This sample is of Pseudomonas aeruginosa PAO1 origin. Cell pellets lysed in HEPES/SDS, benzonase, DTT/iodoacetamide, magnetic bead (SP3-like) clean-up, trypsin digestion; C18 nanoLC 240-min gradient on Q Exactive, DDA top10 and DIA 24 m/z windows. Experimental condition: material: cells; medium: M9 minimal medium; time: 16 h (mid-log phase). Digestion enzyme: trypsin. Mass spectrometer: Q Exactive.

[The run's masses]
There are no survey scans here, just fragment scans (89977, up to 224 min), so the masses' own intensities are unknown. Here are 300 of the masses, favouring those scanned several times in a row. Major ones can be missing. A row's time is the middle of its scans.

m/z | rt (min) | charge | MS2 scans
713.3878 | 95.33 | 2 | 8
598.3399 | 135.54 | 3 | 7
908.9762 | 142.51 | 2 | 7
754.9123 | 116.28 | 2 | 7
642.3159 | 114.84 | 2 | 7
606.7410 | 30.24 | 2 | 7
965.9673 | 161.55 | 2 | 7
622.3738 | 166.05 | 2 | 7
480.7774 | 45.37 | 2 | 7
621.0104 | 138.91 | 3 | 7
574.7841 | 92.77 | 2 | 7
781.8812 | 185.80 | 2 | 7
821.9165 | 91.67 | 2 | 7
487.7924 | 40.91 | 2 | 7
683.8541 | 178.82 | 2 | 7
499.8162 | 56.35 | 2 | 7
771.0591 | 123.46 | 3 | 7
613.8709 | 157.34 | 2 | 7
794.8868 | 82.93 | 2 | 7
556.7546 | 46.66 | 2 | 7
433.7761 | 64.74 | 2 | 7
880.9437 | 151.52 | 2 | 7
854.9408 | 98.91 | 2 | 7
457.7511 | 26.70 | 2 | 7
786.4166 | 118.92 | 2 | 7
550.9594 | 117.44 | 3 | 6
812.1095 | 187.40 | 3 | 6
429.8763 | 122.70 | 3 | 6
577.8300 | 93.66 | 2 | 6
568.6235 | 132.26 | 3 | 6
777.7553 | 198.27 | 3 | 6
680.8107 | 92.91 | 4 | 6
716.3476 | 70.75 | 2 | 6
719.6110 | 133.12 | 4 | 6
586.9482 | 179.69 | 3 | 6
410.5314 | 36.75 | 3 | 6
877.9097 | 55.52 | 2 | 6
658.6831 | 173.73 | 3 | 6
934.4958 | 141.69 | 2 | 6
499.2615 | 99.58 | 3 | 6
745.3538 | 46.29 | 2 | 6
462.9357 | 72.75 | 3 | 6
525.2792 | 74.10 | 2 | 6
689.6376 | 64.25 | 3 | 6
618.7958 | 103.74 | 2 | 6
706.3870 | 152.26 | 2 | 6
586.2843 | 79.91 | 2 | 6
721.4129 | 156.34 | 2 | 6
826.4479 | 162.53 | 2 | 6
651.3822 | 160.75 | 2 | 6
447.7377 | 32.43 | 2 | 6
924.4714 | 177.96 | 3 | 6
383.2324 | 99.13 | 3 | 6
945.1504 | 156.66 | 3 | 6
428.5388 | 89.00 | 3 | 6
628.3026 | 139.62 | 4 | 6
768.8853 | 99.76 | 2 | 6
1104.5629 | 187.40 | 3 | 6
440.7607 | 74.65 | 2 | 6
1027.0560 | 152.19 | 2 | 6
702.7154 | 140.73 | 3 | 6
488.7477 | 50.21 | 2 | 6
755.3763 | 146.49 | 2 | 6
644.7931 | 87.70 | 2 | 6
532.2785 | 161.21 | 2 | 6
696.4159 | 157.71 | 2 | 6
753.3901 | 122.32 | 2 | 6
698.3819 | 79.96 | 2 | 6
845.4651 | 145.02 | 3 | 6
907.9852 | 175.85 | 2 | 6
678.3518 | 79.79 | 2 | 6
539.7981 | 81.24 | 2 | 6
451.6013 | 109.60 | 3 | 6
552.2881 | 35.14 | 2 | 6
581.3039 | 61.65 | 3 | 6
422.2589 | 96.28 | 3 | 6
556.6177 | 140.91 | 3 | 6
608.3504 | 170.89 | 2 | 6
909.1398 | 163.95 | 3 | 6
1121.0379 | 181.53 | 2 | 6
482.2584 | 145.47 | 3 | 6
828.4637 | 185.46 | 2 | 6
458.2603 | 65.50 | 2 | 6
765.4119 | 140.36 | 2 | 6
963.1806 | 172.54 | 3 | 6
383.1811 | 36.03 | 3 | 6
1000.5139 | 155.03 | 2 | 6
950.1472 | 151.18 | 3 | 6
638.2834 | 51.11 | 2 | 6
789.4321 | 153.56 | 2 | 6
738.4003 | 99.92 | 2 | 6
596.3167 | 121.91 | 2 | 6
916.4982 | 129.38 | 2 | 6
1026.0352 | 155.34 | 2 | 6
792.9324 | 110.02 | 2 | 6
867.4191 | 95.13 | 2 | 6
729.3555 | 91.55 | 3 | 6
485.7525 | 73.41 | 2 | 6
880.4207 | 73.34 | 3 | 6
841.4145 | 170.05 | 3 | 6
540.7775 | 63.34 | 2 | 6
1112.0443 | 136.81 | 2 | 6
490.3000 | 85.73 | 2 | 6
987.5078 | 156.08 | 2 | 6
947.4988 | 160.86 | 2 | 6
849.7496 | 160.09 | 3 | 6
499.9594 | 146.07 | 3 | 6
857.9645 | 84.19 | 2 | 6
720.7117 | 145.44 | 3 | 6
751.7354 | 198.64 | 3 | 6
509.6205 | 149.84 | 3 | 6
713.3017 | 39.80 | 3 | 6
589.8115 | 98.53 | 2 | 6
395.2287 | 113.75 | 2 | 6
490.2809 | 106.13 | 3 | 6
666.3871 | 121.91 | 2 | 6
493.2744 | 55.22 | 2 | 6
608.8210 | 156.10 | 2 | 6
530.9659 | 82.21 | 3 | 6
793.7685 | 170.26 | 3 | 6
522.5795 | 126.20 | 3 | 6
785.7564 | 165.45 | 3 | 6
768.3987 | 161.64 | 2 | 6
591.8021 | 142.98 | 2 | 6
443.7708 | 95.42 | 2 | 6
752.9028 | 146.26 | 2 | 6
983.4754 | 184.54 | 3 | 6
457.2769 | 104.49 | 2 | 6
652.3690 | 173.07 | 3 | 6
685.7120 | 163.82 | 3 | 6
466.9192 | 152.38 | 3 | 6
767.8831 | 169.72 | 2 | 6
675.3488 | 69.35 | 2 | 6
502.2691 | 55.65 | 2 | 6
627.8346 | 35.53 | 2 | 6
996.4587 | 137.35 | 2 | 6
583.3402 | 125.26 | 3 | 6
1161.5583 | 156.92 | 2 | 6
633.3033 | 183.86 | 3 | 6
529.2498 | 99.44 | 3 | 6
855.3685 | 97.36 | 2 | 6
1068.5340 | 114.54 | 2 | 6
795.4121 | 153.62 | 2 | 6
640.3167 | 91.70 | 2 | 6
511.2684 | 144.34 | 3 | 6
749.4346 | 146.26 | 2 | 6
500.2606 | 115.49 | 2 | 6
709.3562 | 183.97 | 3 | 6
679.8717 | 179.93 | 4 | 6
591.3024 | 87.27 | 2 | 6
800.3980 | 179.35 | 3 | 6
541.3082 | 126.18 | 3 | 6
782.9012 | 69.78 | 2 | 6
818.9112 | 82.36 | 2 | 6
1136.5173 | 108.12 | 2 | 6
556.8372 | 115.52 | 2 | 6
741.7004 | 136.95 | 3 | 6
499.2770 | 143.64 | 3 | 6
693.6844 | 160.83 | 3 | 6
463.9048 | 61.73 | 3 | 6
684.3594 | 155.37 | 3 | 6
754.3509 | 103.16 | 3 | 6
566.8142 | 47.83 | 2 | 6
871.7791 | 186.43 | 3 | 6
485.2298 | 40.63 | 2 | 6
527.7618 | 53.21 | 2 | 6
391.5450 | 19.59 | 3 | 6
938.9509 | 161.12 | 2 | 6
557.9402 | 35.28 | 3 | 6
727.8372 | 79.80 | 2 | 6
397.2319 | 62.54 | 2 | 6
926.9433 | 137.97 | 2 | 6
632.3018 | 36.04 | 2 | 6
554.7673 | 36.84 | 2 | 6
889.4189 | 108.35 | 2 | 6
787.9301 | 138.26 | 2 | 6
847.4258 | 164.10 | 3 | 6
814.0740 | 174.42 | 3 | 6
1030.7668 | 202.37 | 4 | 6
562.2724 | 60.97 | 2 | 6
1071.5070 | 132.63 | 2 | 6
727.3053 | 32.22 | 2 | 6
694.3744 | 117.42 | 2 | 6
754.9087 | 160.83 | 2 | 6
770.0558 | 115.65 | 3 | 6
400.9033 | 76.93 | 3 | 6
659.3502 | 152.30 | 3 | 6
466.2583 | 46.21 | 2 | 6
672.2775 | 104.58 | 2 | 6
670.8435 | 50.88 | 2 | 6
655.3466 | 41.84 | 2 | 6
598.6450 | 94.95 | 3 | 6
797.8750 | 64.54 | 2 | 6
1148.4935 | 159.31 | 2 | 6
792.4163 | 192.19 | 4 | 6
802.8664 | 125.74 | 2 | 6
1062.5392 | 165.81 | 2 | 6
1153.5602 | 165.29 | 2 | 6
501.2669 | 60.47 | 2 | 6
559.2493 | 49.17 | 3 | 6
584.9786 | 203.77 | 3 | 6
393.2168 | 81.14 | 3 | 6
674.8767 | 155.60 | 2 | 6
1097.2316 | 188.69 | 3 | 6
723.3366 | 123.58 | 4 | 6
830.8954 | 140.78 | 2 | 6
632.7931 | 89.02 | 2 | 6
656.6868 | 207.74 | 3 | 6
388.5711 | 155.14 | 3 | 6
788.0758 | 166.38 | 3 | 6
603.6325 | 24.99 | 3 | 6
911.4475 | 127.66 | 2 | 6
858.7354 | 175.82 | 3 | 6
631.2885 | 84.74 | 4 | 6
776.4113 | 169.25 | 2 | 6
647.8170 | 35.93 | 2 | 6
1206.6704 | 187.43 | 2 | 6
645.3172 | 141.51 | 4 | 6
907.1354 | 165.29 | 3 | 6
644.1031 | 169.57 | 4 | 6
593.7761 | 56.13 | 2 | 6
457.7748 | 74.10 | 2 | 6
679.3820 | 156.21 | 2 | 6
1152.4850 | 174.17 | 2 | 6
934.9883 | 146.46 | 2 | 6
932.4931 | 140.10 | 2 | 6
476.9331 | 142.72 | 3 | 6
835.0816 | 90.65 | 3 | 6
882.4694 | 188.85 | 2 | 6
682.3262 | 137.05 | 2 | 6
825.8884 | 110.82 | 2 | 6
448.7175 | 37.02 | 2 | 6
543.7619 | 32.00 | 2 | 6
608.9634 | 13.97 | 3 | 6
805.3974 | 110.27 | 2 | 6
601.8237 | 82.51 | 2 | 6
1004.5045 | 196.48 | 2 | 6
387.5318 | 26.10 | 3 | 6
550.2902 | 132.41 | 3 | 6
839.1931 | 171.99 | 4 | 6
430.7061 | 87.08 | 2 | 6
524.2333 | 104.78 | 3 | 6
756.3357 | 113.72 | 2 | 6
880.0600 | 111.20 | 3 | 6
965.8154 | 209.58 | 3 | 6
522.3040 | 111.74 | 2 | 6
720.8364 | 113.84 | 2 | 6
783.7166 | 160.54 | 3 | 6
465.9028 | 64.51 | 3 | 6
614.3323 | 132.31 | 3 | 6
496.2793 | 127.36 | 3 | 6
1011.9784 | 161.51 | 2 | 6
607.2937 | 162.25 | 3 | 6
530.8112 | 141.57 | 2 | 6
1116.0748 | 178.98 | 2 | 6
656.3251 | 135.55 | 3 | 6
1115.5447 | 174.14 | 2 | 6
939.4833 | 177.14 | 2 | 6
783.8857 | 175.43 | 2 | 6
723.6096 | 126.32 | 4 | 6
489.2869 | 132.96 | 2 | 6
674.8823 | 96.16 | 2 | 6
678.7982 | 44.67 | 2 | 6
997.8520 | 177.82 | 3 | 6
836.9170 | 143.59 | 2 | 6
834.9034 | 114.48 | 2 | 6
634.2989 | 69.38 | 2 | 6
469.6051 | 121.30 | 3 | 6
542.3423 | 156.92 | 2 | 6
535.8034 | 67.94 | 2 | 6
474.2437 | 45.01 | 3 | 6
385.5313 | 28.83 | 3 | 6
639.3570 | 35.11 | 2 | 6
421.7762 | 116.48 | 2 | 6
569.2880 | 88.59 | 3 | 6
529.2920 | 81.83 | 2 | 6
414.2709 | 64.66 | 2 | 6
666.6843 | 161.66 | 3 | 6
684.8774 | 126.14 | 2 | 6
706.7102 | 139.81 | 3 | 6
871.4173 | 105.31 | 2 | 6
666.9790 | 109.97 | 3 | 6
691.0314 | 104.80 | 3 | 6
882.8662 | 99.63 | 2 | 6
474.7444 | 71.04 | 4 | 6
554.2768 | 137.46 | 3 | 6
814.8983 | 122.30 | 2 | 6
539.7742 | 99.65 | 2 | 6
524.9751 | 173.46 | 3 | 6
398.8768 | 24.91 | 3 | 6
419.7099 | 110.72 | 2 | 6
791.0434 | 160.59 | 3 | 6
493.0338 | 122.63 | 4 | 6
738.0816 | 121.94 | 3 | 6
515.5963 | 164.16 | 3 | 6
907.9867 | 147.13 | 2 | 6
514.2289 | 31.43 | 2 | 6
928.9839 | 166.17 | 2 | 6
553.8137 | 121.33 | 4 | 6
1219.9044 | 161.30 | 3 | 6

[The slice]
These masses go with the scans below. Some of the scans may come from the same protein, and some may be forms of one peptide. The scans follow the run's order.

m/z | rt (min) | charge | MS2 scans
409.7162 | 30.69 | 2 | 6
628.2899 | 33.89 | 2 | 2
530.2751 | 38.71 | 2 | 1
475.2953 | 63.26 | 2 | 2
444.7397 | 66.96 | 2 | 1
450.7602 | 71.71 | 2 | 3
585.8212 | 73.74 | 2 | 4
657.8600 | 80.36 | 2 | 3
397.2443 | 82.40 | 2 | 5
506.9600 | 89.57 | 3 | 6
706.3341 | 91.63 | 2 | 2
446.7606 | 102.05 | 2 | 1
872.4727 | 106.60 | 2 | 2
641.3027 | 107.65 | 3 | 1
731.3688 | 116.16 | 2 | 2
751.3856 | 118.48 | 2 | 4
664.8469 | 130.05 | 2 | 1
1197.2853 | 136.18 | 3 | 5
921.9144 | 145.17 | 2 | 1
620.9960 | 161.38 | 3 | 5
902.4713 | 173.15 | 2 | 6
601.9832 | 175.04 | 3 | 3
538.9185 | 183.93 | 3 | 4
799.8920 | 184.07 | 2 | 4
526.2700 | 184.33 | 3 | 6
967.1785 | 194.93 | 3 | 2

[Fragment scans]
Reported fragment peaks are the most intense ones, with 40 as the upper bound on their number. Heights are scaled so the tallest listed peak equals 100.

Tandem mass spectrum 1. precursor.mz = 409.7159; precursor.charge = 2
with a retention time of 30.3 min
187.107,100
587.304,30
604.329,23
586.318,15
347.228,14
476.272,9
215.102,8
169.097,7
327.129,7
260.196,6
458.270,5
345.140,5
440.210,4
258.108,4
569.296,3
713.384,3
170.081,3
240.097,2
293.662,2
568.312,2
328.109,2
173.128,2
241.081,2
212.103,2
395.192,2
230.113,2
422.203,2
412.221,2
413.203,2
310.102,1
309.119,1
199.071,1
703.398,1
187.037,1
Peptide call: DVQESLK
Chance of being right: 0.99
From: Transcriptional regulatory protein AlgP (algP, P15276)
Assigned peaks:
| m/z | ion |
|---|---|
| 187.11 | a2 |
| 215.10 | b2 |
| 230.11 | int(QE-28) |
| 240.10 | int(QE-18) |
| 258.11 | int(QE) |
| 260.20 | y2 |
| 293.66 | y5-18^2 |
| 327.13 | int(QES-18) |
| 345.14 | int(QES) |
| 347.23 | y3 |
| 476.27 | y4 |
| 586.32 | y5-18 |
| 587.30 | y5-17 |
| 604.33 | y5 |
| 703.40 | y6 |

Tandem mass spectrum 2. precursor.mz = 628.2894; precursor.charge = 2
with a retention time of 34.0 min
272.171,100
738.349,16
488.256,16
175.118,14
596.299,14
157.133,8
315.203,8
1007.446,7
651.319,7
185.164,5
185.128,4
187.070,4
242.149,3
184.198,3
Peptide call: LAGEM(ox)SYGQQR
Chance of being right: 0.99
From: Branched chain amino acid ABC transporter ATP binding protein (PA4910, Q9HUQ3)
Assigned peaks:
| m/z | ion |
|---|---|
| 157.13 | a2 |
| 175.12 | y1 |
| 185.13 | b2 |
| 242.15 | b3 |
| 488.26 | y4 |
| 651.32 | y5 |
| 738.35 | y6 |
| 1007.45 | y9-64 |

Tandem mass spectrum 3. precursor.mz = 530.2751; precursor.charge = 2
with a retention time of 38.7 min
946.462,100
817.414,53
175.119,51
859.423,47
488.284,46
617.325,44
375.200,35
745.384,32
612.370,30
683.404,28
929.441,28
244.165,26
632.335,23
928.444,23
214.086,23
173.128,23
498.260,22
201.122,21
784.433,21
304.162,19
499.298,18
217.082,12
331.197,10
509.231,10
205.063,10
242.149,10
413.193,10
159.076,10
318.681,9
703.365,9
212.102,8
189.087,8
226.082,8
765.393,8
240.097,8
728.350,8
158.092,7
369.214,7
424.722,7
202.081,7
Peptide call: ISNQELAER
Chance of being right: 0.99
From: Probable transcriptional regulator (PA3965, Q9HX51)
Assigned peaks:
| m/z | ion |
|---|---|
| 158.09 | y1-17 |
| 173.13 | a2 |
| 175.12 | y1 |
| 201.12 | b2 |
| 202.08 | int(SN) |
| 304.16 | y2 |
| 375.20 | y3 |
| 488.28 | y4 |
| 617.33 | y5 |
| 728.35 | y6-17 |
| 745.38 | y6 |
| 859.42 | y7 |
| 928.44 | y8-18 |
| 929.44 | y8-17 |
| 946.46 | y8 |

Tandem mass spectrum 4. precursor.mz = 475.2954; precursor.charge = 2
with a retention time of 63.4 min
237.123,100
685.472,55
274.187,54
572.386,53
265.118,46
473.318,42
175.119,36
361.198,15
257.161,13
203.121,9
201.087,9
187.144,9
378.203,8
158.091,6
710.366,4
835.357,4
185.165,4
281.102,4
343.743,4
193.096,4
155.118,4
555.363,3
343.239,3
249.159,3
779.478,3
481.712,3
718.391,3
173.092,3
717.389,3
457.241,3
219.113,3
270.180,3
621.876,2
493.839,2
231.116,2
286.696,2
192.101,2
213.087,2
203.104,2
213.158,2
Peptide call: TYIVGLKR
Chance of being right: 0.99
From: Transcriptional regulatory protein AlgP (algP, P15276)
Assigned peaks:
| m/z | ion |
|---|---|
| 158.09 | y1-17 |
| 175.12 | y1 |
| 185.17 | int(IV-28) |
| 213.16 | int(IV) |
| 237.12 | a2 |
| 265.12 | b2 |
| 270.18 | int(IVG) |
| 286.70 | y5^2 |
| 343.24 | y6^2 |
| 378.20 | b3 |
| 473.32 | y4 |
| 555.36 | y5-17 |
| 572.39 | y5 |
| 685.47 | y6 |

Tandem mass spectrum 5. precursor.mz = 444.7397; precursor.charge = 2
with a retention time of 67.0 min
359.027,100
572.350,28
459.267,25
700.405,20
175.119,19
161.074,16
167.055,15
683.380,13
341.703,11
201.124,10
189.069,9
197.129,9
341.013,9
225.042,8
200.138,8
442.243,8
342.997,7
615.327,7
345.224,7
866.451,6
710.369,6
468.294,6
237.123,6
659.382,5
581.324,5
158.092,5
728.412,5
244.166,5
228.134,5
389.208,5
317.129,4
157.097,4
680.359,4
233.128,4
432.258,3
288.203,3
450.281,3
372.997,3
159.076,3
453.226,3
Peptide call: GMQINGIR
Chance of being right: 0.99
From: DUF4845 domain-containing protein (PA0769, Q9I5G6)
Assigned peaks:
| m/z | ion |
|---|---|
| 158.09 | y1-17 |
| 161.07 | a2 |
| 175.12 | y1 |
| 189.07 | b2 |
| 288.20 | y2 |
| 317.13 | b3 |
| 345.22 | y3 |
| 442.24 | y4-17 |
| 459.27 | y4 |
| 572.35 | y5 |
| 683.38 | y6-17 |
| 700.41 | y6 |
Probable co-eluting peptide: TTC(cam)TGVEMFRK [z=3] - y3 450.28, y4 581.32, y5 710.37, y7 866.45

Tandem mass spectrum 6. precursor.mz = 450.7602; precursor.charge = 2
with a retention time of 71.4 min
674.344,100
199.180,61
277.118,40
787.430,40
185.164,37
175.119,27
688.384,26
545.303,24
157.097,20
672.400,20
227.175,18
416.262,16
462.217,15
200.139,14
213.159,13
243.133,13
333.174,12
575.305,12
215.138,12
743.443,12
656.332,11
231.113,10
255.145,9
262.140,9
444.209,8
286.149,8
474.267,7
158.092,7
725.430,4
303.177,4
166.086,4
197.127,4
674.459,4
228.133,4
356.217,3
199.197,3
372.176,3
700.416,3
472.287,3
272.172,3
Peptide call: ILEELQR
Chance of being right: 0.75
Other contenders: LIEELQR (0.10); LLEELQR (0.10); IIEELQR (0.10)
From: Probable transcriptional regulator (PA3965, Q9HX51)
Assigned peaks (top candidate):
| m/z | ion |
|---|---|
| 158.09 | y1-17 |
| 175.12 | y1 |
| 199.18 | a2 |
| 215.14 | int(LE-28) |
| 227.18 | b2 |
| 243.13 | int(LE) |
| 286.15 | y2-17 |
| 303.18 | y2 |
| 356.22 | b3 |
| 372.18 | int(LEE) |
| 416.26 | y3 |
| 545.30 | y4 |
| 656.33 | y5-18 |
| 674.34 | y5 |
| 787.43 | y6 |
Probable co-eluting peptide: IVIIEADK [z=2] - b2 213.16, y2 262.14, y3 333.17, y4 462.22, y5 575.31, y6 688.38

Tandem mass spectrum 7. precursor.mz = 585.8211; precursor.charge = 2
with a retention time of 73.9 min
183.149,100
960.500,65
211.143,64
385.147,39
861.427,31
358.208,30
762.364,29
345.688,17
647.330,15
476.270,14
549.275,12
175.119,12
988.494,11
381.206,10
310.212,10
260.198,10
Peptide call: PIVVDGNSELK
Chance of being right: 0.99
From: NAD kinase (nadK, Q9HZC0)
Assigned peaks:
| m/z | ion |
|---|---|
| 183.15 | a2 |
| 211.14 | b2 |
| 260.20 | y2 |
| 310.21 | b3 |
| 476.27 | y4 |
| 647.33 | y6 |
| 762.36 | y7 |
| 861.43 | y8 |
| 960.50 | y9 |

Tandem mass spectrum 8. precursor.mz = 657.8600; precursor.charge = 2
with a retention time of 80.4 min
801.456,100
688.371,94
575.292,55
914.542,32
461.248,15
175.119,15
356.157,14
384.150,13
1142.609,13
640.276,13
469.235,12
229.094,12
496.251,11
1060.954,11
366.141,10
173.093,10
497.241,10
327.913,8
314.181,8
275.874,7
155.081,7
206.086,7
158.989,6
Peptide call: ATGGNILLNTQGR
Chance of being right: 0.99
From: Branched chain amino acid ABC transporter ATP binding protein (PA4910, Q9HUQ3)
Assigned peaks:
| m/z | ion |
|---|---|
| 155.08 | b2-18 |
| 173.09 | b2 |
| 175.12 | y1 |
| 229.09 | int(GGN) |
| 384.15 | b5-17 |
| 461.25 | y4 |
| 496.25 | b6-18 |
| 497.24 | b6-17 |
| 575.29 | y5 |
| 688.37 | y6 |
| 801.46 | y7 |
| 914.54 | y8 |
| 1142.61 | y11 |

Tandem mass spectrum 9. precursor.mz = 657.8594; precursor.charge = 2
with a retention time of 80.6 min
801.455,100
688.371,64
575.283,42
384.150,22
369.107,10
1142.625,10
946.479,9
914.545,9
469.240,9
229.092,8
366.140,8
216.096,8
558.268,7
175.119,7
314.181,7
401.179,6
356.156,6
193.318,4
The same precursor as scan 8 and at about the same time. Recurring here: scan 8's y1, y5, y6, y7, y8 and y11.
Peptide call: ATGGNILLNTQGR
Chance of being right: 0.99
From: Branched chain amino acid ABC transporter ATP binding protein (PA4910, Q9HUQ3)
Assigned peaks:
| m/z | ion |
|---|---|
| 175.12 | y1 |
| 216.10 | int(NT) |
| 229.09 | int(GGN) |
| 384.15 | b5-17 |
| 401.18 | b5 |
| 558.27 | y5-17 |
| 575.28 | y5 |
| 688.37 | y6 |
| 801.46 | y7 |
| 914.55 | y8 |
| 1142.63 | y11 |

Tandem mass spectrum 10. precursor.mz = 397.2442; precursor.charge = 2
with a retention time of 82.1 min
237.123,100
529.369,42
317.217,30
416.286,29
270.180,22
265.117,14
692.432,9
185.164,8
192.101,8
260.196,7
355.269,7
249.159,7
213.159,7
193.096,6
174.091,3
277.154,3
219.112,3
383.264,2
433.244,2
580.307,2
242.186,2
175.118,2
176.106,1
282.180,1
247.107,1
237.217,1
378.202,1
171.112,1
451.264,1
Relative to scan 4, this peptide measures about 156.10 Da lighter. Recurring here: scan 4's b2 and b3. Moved by the same mass: scan 4's y4 to 317.22 (y3 here), y5 to 416.29 (y4 here), y6 to 529.37 (y5 here).
Peptide call: TYIVGLK
Chance of being right: 0.99
From: Transcriptional regulatory protein AlgP (algP, P15276)
Assigned peaks:
| m/z | ion |
|---|---|
| 171.11 | int(GL) |
| 185.16 | int(IV-28) |
| 213.16 | int(IV) |
| 237.12 | a2 |
| 242.19 | y2-18 |
| 247.11 | b2-18 |
| 249.16 | int(YI-28) |
| 260.20 | y2 |
| 265.12 | b2 |
| 270.18 | int(IVG) |
| 277.15 | int(YI) |
| 317.22 | y3 |
| 378.20 | b3 |
| 383.26 | int(IVGL) |
| 416.29 | y4 |
| 433.24 | int(YIVG) |
| 529.37 | y5 |
| 692.43 | y6 |

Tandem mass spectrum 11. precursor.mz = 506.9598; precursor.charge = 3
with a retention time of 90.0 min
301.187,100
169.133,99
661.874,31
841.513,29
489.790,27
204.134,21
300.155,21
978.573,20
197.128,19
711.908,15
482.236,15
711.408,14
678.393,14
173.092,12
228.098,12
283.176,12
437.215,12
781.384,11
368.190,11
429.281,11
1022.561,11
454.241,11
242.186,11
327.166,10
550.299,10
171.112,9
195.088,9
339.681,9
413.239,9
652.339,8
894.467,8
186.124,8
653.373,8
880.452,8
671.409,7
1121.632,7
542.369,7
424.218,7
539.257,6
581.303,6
Peptide call: GVGEVKAKAIVEYR
Chance of being right: 0.60
Other contenders: another sequence or form (0.40)
From: ComEA family DNA-binding protein (DY940_12145, A0ABD7K3F4), if the peptide is right
Assigned peaks:
| m/z | ion |
|---|---|
| 186.12 | a3 |
| 424.22 | b5-18 |
| 653.37 | y11^2 |

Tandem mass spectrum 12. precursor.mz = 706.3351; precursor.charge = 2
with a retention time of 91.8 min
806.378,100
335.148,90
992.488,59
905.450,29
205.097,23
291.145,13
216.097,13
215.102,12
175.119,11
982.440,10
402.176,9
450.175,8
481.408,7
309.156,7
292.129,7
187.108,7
Peptide call: FGSQSVVGSIDC(cam)R
Chance of being right: 0.99
From: Putative imidazole glycerol phosphate synthase subunit hisF2 (hisF2, P72139)
Assigned peaks:
| m/z | ion |
|---|---|
| 175.12 | y1 |
| 187.11 | int(SV) |
| 205.10 | b2 |
| 216.10 | int(SQ) |
| 292.13 | b3 |
| 335.15 | y2 |
| 402.18 | b4-18 |
| 450.18 | y3 |
| 806.38 | y7 |
| 905.45 | y8 |
| 992.49 | y9 |

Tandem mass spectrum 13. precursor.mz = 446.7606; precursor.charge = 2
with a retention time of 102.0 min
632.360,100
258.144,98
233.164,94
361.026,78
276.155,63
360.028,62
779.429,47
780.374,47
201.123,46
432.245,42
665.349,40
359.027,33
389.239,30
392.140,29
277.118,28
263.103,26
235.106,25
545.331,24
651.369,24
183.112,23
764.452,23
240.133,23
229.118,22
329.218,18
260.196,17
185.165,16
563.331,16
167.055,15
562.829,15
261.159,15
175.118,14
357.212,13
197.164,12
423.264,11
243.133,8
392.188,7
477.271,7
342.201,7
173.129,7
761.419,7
Peptide call: IFSLGVEK
Chance of being right: 0.99
From: Putative imidazole glycerol phosphate synthase subunit hisF2 (hisF2, P72139)
Assigned peaks:
| m/z | ion |
|---|---|
| 173.13 | int(SL-28) |
| 183.11 | int(SL-18) |
| 201.12 | int(SL) |
| 229.12 | int(VE) |
| 233.16 | a2 |
| 235.11 | int(FS) |
| 258.14 | y2-18 |
| 261.16 | b2 |
| 276.16 | y2 |
| 357.21 | y3-18 |
| 432.25 | y4 |
| 545.33 | y5 |
| 632.36 | y6 |
| 761.42 | y7-18 |
| 779.43 | y7 |

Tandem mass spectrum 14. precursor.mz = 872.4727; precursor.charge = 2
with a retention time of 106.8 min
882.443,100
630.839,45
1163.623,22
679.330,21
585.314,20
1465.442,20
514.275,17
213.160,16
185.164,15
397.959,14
Peptide call: VLVDGPPALPAEAPANGR
Chance of being right: 0.90
From: Protein HflC (PA2438, Q9I144)
Assigned peaks:
| m/z | ion |
|---|---|
| 185.16 | a2 |
| 213.16 | b2 |
| 514.28 | y5 |
| 585.31 | y6 |
| 630.84 | y13^2 |
| 882.44 | y9 |
| 1163.62 | y12 |

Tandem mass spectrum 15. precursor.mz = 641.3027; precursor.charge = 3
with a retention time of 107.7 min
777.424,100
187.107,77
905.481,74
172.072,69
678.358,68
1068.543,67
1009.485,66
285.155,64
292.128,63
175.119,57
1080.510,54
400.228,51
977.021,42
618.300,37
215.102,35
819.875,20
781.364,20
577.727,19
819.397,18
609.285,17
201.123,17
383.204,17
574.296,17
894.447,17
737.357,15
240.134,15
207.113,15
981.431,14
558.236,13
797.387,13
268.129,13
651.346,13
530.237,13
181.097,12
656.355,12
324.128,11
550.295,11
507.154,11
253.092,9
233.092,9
Peptide call: NGLAYADHADLYSMPQR
Chance of being right: 0.99
From: UDP-glucose:(Heptosyl) LPS alpha 1,3-glucosyltransferase WaaG (waaG, Q9HUF6)
Assigned peaks:
| m/z | ion |
|---|---|
| 172.07 | b2 |
| 175.12 | y1 |
| 268.13 | b3-17 |
| 285.16 | b3 |
| 324.13 | int(ADH) |
| 383.20 | y3-17 |
| 400.23 | y3 |
| 609.29 | y10^2 |
| 618.30 | y5 |
| 781.36 | y6 |
| 894.45 | y7 |
| 1009.49 | y8 |
| 1080.51 | y9 |

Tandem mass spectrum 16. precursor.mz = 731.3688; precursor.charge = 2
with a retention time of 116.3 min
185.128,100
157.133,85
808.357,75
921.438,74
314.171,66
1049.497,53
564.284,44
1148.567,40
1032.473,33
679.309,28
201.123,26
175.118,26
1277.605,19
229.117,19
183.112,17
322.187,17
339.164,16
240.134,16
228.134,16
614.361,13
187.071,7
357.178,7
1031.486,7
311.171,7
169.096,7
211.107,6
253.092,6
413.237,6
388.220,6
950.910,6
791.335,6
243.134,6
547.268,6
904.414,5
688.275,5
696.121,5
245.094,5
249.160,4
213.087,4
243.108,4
Peptide call: ALEVQLEDNQFR
Chance of being right: 0.99
From: DUF4845 domain-containing protein (PA0769, Q9I5G6)
Assigned peaks:
| m/z | ion |
|---|---|
| 157.13 | a2 |
| 175.12 | y1 |
| 185.13 | b2 |
| 201.12 | int(EV-28) |
| 211.11 | int(EV-18) |
| 228.13 | int(VQ) |
| 229.12 | int(EV) |
| 243.11 | int(NQ) |
| 243.13 | int(LE) |
| 314.17 | b3 |
| 322.19 | y2 |
| 339.16 | int(EVQ-18) |
| 357.18 | int(EVQ) |
| 413.24 | b4 |
| 564.28 | y4 |
| 679.31 | y5 |
| 791.34 | y6-17 |
| 808.36 | y6 |
| 904.41 | y7-17 |
| 921.44 | y7 |
| 1031.49 | y8-18 |
| 1032.47 | y8-17 |
| 1049.50 | y8 |
| 1148.57 | y9 |
| 1277.61 | y10 |

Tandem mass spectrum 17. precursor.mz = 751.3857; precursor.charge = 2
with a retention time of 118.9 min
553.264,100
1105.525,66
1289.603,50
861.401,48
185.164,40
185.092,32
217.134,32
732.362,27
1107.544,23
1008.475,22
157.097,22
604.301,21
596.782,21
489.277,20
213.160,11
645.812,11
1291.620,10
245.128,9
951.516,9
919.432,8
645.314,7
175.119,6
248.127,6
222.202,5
Peptide call: VLPSPFEQDSLNR
Chance of being right: 0.99
From: UDP-glucose:(Heptosyl) LPS alpha 1,3-glucosyltransferase WaaG (waaG, Q9HUF6)
Assigned peaks:
| m/z | ion |
|---|---|
| 157.10 | int(PS-28) |
| 175.12 | y1 |
| 185.09 | int(PS) |
| 185.16 | a2 |
| 213.16 | b2 |
| 217.13 | int(PF-28) |
| 245.13 | int(PF) |
| 489.28 | y4 |
| 553.26 | y9^2 |
| 596.78 | y10^2 |
| 604.30 | y5 |
| 645.31 | y11^2 |
| 645.81 | y11^2 iso1 |
| 732.36 | y6 |
| 861.40 | y7 |
| 1008.48 | y8 |
| 1105.53 | y9 |
| 1289.60 | y11 |

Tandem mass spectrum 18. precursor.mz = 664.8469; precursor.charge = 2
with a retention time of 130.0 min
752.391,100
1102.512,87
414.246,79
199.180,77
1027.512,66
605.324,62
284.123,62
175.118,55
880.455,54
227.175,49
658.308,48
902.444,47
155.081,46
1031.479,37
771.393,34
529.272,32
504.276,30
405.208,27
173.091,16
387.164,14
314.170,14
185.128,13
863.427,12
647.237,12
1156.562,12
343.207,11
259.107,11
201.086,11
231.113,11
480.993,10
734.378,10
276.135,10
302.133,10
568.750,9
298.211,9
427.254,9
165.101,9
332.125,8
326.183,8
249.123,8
Peptide call: LLAEMLEDAPAR
Chance of being right: 0.99
From: UDP-glucose:(Heptosyl) LPS alpha 1,3-glucosyltransferase WaaG (waaG, Q9HUF6)
Assigned peaks:
| m/z | ion |
|---|---|
| 175.12 | y1 |
| 185.13 | int(LA) |
| 199.18 | a2 |
| 201.09 | int(AE) |
| 227.18 | b2 |
| 284.12 | int(DAP) |
| 298.21 | b3 |
| 314.17 | int(LAE) |
| 326.18 | y3-17 |
| 332.13 | int(AEM) |
| 343.21 | y3 |
| 414.25 | y4 |
| 427.25 | b4 |
| 529.27 | y5 |
| 658.31 | y6 |
| 771.39 | y7 |
| 902.44 | y8 |
| 1031.48 | y9 |
| 1102.51 | y10 |
Probable co-eluting peptide: ATEFQFTVTER [z=2] - b2 173.09, b3 302.13, y3 405.21, y4 504.28, y5 605.32, y6 752.39, y7 880.46, y8 1027.51, y9 1156.56

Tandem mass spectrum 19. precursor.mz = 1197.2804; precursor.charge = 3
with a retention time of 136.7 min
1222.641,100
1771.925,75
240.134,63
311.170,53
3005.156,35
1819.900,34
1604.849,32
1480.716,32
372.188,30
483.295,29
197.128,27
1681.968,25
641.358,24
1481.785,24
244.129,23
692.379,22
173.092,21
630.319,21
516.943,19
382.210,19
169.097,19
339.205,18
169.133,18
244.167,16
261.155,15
Peptide call: unknown

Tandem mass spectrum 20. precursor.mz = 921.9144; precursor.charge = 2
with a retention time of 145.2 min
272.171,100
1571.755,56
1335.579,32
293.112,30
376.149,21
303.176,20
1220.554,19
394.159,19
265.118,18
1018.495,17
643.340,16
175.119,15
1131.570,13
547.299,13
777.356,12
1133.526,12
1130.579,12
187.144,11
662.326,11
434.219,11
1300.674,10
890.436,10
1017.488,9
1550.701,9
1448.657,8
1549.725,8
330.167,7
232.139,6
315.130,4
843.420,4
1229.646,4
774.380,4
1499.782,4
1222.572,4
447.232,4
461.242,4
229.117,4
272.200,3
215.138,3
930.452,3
Peptide call: no peptide assigned
Seems to contain ions of: YETIDSDQIDDIMAGR [z=2] - y1 175.12, y2 232.14, b2 293.11, y3 303.18, b3 394.16, y4 434.22, y5 547.30, y6 662.33, y7 777.36, y8 890.44, y9 1018.50, y10 1133.53, y11 1220.55, y12 1335.58, y14 1549.73

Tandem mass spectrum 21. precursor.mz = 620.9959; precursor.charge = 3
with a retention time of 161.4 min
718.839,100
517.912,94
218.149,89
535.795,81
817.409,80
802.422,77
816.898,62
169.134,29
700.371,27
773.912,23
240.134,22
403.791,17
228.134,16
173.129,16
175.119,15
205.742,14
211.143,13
Peptide call: GSLGFLTDIRPDELEAK
Chance of being right: 0.90
From: NAD kinase (nadK, Q9HZC0)
Assigned peaks:
| m/z | ion |
|---|---|
| 218.15 | y2 |
| 240.13 | b3-18 |
| 535.80 | y9^2 |
| 700.37 | y12^2 |
| 773.91 | y13^2 |
| 802.42 | y14^2 |

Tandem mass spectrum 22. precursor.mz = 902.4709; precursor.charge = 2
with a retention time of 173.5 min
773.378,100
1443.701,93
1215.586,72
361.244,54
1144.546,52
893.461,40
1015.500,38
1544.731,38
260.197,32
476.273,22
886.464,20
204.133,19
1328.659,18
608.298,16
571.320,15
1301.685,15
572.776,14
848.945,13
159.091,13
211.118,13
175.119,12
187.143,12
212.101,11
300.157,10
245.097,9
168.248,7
Peptide call: ARETISDLEEALDTLK
Chance of being right: 0.99
From: Transcriptional regulatory protein AlgP (algP, P15276)
Assigned peaks:
| m/z | ion |
|---|---|
| 211.12 | b2-17 |
| 260.20 | y2 |
| 300.16 | int(ALD) |
| 361.24 | y3 |
| 476.27 | y4 |
| 571.32 | b5 |
| 572.78 | b10^2 |
| 608.30 | b11^2 |
| 773.38 | b7 |
| 886.46 | b8 |
| 893.46 | prec-18^2 |
| 1015.50 | b9 |
| 1144.55 | b10 |
| 1215.59 | b11 |
| 1328.66 | b12 |
| 1443.70 | b13 |
| 1544.73 | b14 |

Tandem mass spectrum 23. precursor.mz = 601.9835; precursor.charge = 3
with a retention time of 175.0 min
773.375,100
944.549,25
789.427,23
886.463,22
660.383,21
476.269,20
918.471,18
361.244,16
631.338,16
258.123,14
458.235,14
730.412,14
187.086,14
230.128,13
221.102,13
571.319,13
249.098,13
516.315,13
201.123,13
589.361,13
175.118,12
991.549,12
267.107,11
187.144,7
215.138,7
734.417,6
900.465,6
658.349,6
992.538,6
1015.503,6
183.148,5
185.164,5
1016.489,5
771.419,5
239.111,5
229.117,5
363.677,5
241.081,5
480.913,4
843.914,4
Same neutral mass as scan 22, at another charge, but 2 min later. Shared peaks include that scan's b5, b7, b8, b9, y3 and y4.
Peptide call: ARETISDLEEALDTLK
Chance of being right: 0.99
From: Transcriptional regulatory protein AlgP (algP, P15276)
Assigned peaks:
| m/z | ion |
|---|---|
| 187.14 | int(TI-28) |
| 201.12 | int(IS) |
| 215.14 | int(TI) |
| 229.12 | int(DL) |
| 230.13 | y4-17^2 |
| 361.24 | y3 |
| 458.24 | b4 |
| 476.27 | y4 |
| 571.32 | b5 |
| 589.36 | y5 |
| 658.35 | b6 |
| 660.38 | y6 |
| 771.42 | y7-18 |
| 773.38 | b7 |
| 789.43 | y7 |
| 886.46 | b8 |
| 900.47 | y8-18 |
| 918.47 | y8 |
| 1015.50 | b9 |

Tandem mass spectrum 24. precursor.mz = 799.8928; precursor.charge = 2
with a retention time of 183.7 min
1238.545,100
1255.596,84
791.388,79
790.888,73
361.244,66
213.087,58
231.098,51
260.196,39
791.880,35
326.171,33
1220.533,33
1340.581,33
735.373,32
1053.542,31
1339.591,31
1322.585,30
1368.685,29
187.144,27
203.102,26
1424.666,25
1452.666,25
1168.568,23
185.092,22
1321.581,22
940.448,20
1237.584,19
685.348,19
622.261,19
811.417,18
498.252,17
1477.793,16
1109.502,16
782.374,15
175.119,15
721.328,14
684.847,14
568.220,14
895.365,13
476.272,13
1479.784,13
Peptide call: unassigned

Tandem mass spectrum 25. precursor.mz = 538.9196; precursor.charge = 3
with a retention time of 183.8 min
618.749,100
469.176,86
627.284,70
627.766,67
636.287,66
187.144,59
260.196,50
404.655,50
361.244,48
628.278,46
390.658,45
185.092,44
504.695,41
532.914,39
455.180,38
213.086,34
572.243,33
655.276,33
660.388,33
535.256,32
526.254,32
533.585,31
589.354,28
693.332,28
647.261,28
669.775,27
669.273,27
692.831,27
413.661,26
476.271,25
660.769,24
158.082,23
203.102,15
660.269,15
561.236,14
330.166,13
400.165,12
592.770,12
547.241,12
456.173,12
Relative to scan 22, this peptide measures about 189.19 Da lighter. Recurring here: that scan's y2, y3 and y4.
Peptide call: ETISDLEEALDTLK plus a calcium ion in place of two protons (+37.947 Da), site not determined
Chance of being right: 0.90
From: Transcriptional regulatory protein AlgP (algP, P15276)
Assigned peaks:
| m/z | ion |
|---|---|
| 203.10 | a2 |
| 213.09 | b2-18 |
| 260.20 | y2 |
| 330.17 | int(LDT) |
| 361.24 | y3 |
| 476.27 | y4 |
| 526.25 | y9-18^2 |
| 532.91 | prec-18^3 |
| 535.26 | y9^2 |
| 589.35 | y5 |
| 592.77 | y10^2 |
| 627.28 | y11-18^2 |
| 636.29 | y11^2 |
| 660.39 | y6 |
| 692.83 | y12^2 |
| 693.33 | y12^2 iso1 |

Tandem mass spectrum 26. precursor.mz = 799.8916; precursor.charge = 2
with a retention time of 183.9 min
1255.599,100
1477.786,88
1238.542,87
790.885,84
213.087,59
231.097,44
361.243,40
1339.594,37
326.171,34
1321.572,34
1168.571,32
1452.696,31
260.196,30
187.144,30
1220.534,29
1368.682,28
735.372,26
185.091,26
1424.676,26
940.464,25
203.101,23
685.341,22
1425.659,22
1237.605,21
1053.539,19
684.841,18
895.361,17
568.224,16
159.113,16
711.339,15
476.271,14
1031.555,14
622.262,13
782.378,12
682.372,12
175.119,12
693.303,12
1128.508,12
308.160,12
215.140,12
Compared with scan 25, the neutral mass is about 15.97 Da lighter. Shared peaks include that scan's y2, y3 and y4. Moved by the same mass, divided by the ion's charge: scan 25's y12^2 to 684.84.
Peptide call: ETISDLEEALDTLK with a sodium ion in place of a proton (+21.982 Da); the site is not settled
Chance of being right: 0.90
From: Transcriptional regulatory protein AlgP (algP, P15276)
Assigned peaks:
| m/z | ion |
|---|---|
| 187.14 | int(TI-28) |
| 203.10 | a2 |
| 213.09 | b2-18 |
| 215.14 | int(TI) |
| 231.10 | b2 |
| 260.20 | y2 |
| 326.17 | b3-18 |
| 361.24 | y3 |
| 476.27 | y4 |
| 684.84 | y12^2 |
| 685.34 | y12^2 iso1 |
| 735.37 | y13^2 |
| 790.89 | prec-18^2 |
| 940.46 | y8 |
| 1053.54 | y9 |
| 1168.57 | y10 |
| 1220.53 | b11-18 |
| 1237.61 | y11-18 |
| 1238.54 | b11 |
| 1255.60 | y11 |
| 1321.57 | b12-18 |
| 1339.59 | b12 |
| 1368.68 | y12 |

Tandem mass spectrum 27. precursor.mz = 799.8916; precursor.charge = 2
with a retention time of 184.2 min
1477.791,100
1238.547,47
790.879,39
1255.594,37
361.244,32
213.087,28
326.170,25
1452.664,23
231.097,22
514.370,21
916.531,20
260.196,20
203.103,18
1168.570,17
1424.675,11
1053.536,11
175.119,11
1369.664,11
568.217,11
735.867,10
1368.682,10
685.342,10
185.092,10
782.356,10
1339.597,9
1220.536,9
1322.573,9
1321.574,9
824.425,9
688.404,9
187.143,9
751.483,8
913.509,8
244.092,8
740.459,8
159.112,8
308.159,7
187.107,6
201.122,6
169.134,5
Same precursor as scan 26 and at about the same time. A modification may sit on another residue here, which would move the fragments between the two sites. Recurring here: scan 26's b11, b12, y2, y3, y9, y10, y11 and y12.
Peptide call: ETISDLEEALDTLK + a sodium ion in place of a proton (+21.982 Da) (site open)
Chance of being right: 0.90
From: Transcriptional regulatory protein AlgP (algP, P15276)
Assigned peaks:
| m/z | ion |
|---|---|
| 201.12 | int(IS) |
| 203.10 | a2 |
| 213.09 | b2-18 |
| 231.10 | b2 |
| 260.20 | y2 |
| 326.17 | b3-18 |
| 361.24 | y3 |
| 790.88 | prec-18^2 |
| 1053.54 | y9 |
| 1168.57 | y10 |
| 1220.54 | b11-18 |
| 1238.55 | b11 |
| 1255.59 | y11 |
| 1321.57 | b12-18 |
| 1322.57 | b12-18 iso1 |
| 1339.60 | b12 |
| 1368.68 | y12 |
| 1424.68 | a13 |
| 1452.66 | b13 |

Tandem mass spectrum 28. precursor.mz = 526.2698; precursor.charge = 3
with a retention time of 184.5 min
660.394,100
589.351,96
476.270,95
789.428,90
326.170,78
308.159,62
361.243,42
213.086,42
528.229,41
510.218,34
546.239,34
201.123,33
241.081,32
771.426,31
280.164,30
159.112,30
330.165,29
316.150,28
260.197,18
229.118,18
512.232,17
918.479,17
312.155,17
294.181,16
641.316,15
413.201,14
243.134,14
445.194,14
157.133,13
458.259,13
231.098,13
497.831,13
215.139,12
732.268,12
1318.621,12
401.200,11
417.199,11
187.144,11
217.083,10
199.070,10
Relative to scan 26, the neutral mass is about 21.98 Da lighter. The peaks in common include that scan's b2, y2, y3 and y4. Moved by the same mass: scan 26's y8 to 918.48.
Peptide call: ETISDLEEALDTLK
Chance of being right: 0.99
From: Transcriptional regulatory protein AlgP (algP, P15276)
Assigned peaks:
| m/z | ion |
|---|---|
| 187.14 | int(TI-28) |
| 199.07 | int(DT-18) |
| 201.12 | int(IS) |
| 213.09 | b2-18 |
| 215.14 | int(TI) |
| 217.08 | int(DT) |
| 229.12 | int(DL) |
| 231.10 | b2 |
| 243.13 | int(LE) |
| 260.20 | y2 |
| 312.16 | int(LDT-18) |
| 316.15 | int(ISD) |
| 326.17 | b3-18 |
| 330.17 | int(LDT) |
| 361.24 | y3 |
| 401.20 | int(ALDT) |
| 413.20 | b4-18 |
| 417.20 | int(TISD) |
| 445.19 | int(SDLE) |
| 458.26 | y4-18 |
| 476.27 | y4 |
| 528.23 | b5-18 |
| 546.24 | b5 |
| 589.35 | y5 |
| 641.32 | b6-18 |
| 660.39 | y6 |
| 771.43 | y7-18 |
| 789.43 | y7 |
| 918.48 | y8 |

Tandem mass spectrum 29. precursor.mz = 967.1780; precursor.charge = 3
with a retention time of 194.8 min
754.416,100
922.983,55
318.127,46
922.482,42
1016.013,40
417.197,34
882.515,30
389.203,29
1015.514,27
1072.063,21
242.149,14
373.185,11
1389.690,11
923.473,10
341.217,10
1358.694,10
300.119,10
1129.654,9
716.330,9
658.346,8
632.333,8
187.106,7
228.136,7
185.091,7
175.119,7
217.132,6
Peptide call: TTDVIQVLGEPFQLDDFVKPPQLGSR
Chance of being right: 0.90
From: Branched chain amino acid ABC transporter ATP binding protein (PA4910, Q9HUQ3)
Assigned peaks:
| m/z | ion |
|---|---|
| 175.12 | y1 |
| 185.09 | b2-18 |
| 228.14 | int(QV) |
| 242.15 | int(IQ) |
| 300.12 | b3-18 |
| 318.13 | b3 |
| 341.22 | int(VIQ) |
| 373.19 | int(PFQ) |
| 389.20 | a4 |
| 417.20 | b4 |
| 658.35 | b6 |
| 754.42 | y7 |
| 882.52 | y8 |
| 922.48 | y16^2 |
| 922.98 | y16^2 iso1 |
| 1015.51 | y18^2 |
| 1016.01 | y18^2 iso1 |
| 1072.06 | y19^2 |
| 1358.69 | y12 |

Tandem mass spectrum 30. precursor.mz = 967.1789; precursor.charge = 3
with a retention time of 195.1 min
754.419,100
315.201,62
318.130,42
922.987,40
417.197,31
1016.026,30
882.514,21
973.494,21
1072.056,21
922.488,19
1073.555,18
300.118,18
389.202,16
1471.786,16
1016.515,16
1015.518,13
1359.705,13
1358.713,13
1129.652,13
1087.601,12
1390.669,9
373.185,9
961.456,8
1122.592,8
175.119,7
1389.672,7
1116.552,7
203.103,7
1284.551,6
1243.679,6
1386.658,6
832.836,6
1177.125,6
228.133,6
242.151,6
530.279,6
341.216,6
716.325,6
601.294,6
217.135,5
Same precursor as scan 29 and at about the same time. Recurring here: that scan's b4, y1, y7, y8, y12, y16^2, y18^2 and y19^2.
Peptide call: TTDVIQVLGEPFQLDDFVKPPQLGSR
Chance of being right: 0.99
From: Branched chain amino acid ABC transporter ATP binding protein (PA4910, Q9HUQ3)
Assigned peaks:
| m/z | ion |
|---|---|
| 175.12 | y1 |
| 203.10 | b2 |
| 228.13 | int(QV) |
| 242.15 | int(IQ) |
| 300.12 | b3-18 |
| 318.13 | b3 |
| 341.22 | int(VIQ) |
| 373.19 | int(PFQ) |
| 389.20 | a4 |
| 417.20 | b4 |
| 530.28 | b5 |
| 601.29 | int(PFQLD) |
| 716.33 | int(PFQLDD) |
| 754.42 | y7 |
| 882.51 | y8 |
| 922.49 | y16^2 |
| 922.99 | y16^2 iso1 |
| 1015.52 | y18^2 |
| 1016.03 | y18^2 iso1 |
| 1072.06 | y19^2 |
| 1073.56 | b19^2 |
| 1243.68 | y11 |
| 1358.71 | y12 |
| 1359.71 | y12 iso1 |
| 1471.79 | y13 |

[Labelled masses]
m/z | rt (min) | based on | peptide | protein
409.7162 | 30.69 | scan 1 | DVQESLK | algP
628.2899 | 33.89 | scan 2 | LAGEM(ox)SYGQQR | Branched chain amino acid ABC transporter ATP binding protein (Q9HUQ3)
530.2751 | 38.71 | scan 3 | ISNQELAER | Probable transcriptional regulator (Q9HX51)
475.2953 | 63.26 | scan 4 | TYIVGLKR | algP
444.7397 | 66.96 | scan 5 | GMQINGIR | DUF4845 domain-containing protein (Q9I5G6)
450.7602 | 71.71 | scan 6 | ILEELQR (I or L uncertain) | Probable transcriptional regulator (Q9HX51)
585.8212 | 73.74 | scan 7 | PIVVDGNSELK | nadK
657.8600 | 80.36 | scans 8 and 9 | ATGGNILLNTQGR | Branched chain amino acid ABC transporter ATP binding protein (Q9HUQ3)
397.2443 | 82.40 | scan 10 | TYIVGLK | algP
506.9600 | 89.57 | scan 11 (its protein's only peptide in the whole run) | GVGEVKAKAIVEYR (uncertain) | ComEA family DNA-binding protein (A0ABD7K3F4), if the peptide is right (rests on one peptide)
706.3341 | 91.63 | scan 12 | FGSQSVVGSIDC(cam)R | hisF2
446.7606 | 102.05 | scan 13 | IFSLGVEK | hisF2
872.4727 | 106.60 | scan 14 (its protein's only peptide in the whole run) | VLVDGPPALPAEAPANGR | Protein HflC (Q9I144) (rests on one peptide)
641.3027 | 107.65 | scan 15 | NGLAYADHADLYSMPQR | waaG
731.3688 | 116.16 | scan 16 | ALEVQLEDNQFR | DUF4845 domain-containing protein (Q9I5G6)
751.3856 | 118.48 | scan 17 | VLPSPFEQDSLNR | waaG
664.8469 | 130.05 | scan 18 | LLAEMLEDAPAR | waaG
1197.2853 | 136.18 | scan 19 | no label | -
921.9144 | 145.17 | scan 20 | no label | -
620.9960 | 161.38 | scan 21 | GSLGFLTDIRPDELEAK | nadK
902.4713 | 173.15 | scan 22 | ARETISDLEEALDTLK | algP
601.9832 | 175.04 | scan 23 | ARETISDLEEALDTLK | algP
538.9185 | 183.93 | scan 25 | ETISDLEEALDTLK + a calcium ion in place of two protons (+37.947 Da) (site open) | algP
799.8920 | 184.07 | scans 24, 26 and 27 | ETISDLEEALDTLK + a sodium ion in place of a proton (+21.982 Da) (site open) | algP
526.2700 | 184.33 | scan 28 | ETISDLEEALDTLK | algP
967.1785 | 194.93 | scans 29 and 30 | TTDVIQVLGEPFQLDDFVKPPQLGSR | Branched chain amino acid ABC transporter ATP binding protein (Q9HUQ3)

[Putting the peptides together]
- Scans 1, 4, 10, 22, 23, 25, 26, 27 and 28: 5 peptides of Transcriptional regulatory protein AlgP (algP, P15276). These scans cover residues 77-92 and 100-114 of its 352 residues.
- Scans 2, 8, 9, 29 and 30: 3 peptides of Branched chain amino acid ABC transporter ATP binding protein (PA4910, Q9HUQ3). These scans cover residues 57-95 and 180-190 of its 290 residues.
- Scans 3 and 6: 2 peptides of Probable transcriptional regulator (PA3965, Q9HX51). These scans cover residues 21-27 and 31-39 of its 169 residues.
- Scans 5 and 16: 2 peptides of DUF4845 domain-containing protein (PA0769, Q9I5G6). These scans cover residues 70-77 and 84-95 of its 125 residues.
- Scans 7 and 21: 2 peptides of NAD kinase (nadK, Q9HZC0). These scans cover residues 95-111 and 219-229 of its 295 residues.
- Scans 12 and 13: 2 peptides of Putative imidazole glycerol phosphate synthase subunit hisF2 (hisF2, P72139). These scans cover residues 92-99 and 120-132 of its 251 residues.
- Scans 15, 17 and 18: 3 peptides of UDP-glucose:(Heptosyl) LPS alpha 1,3-glucosyltransferase WaaG (waaG, Q9HUF6). These scans cover residues 317-341 and 347-363 of its 373 residues.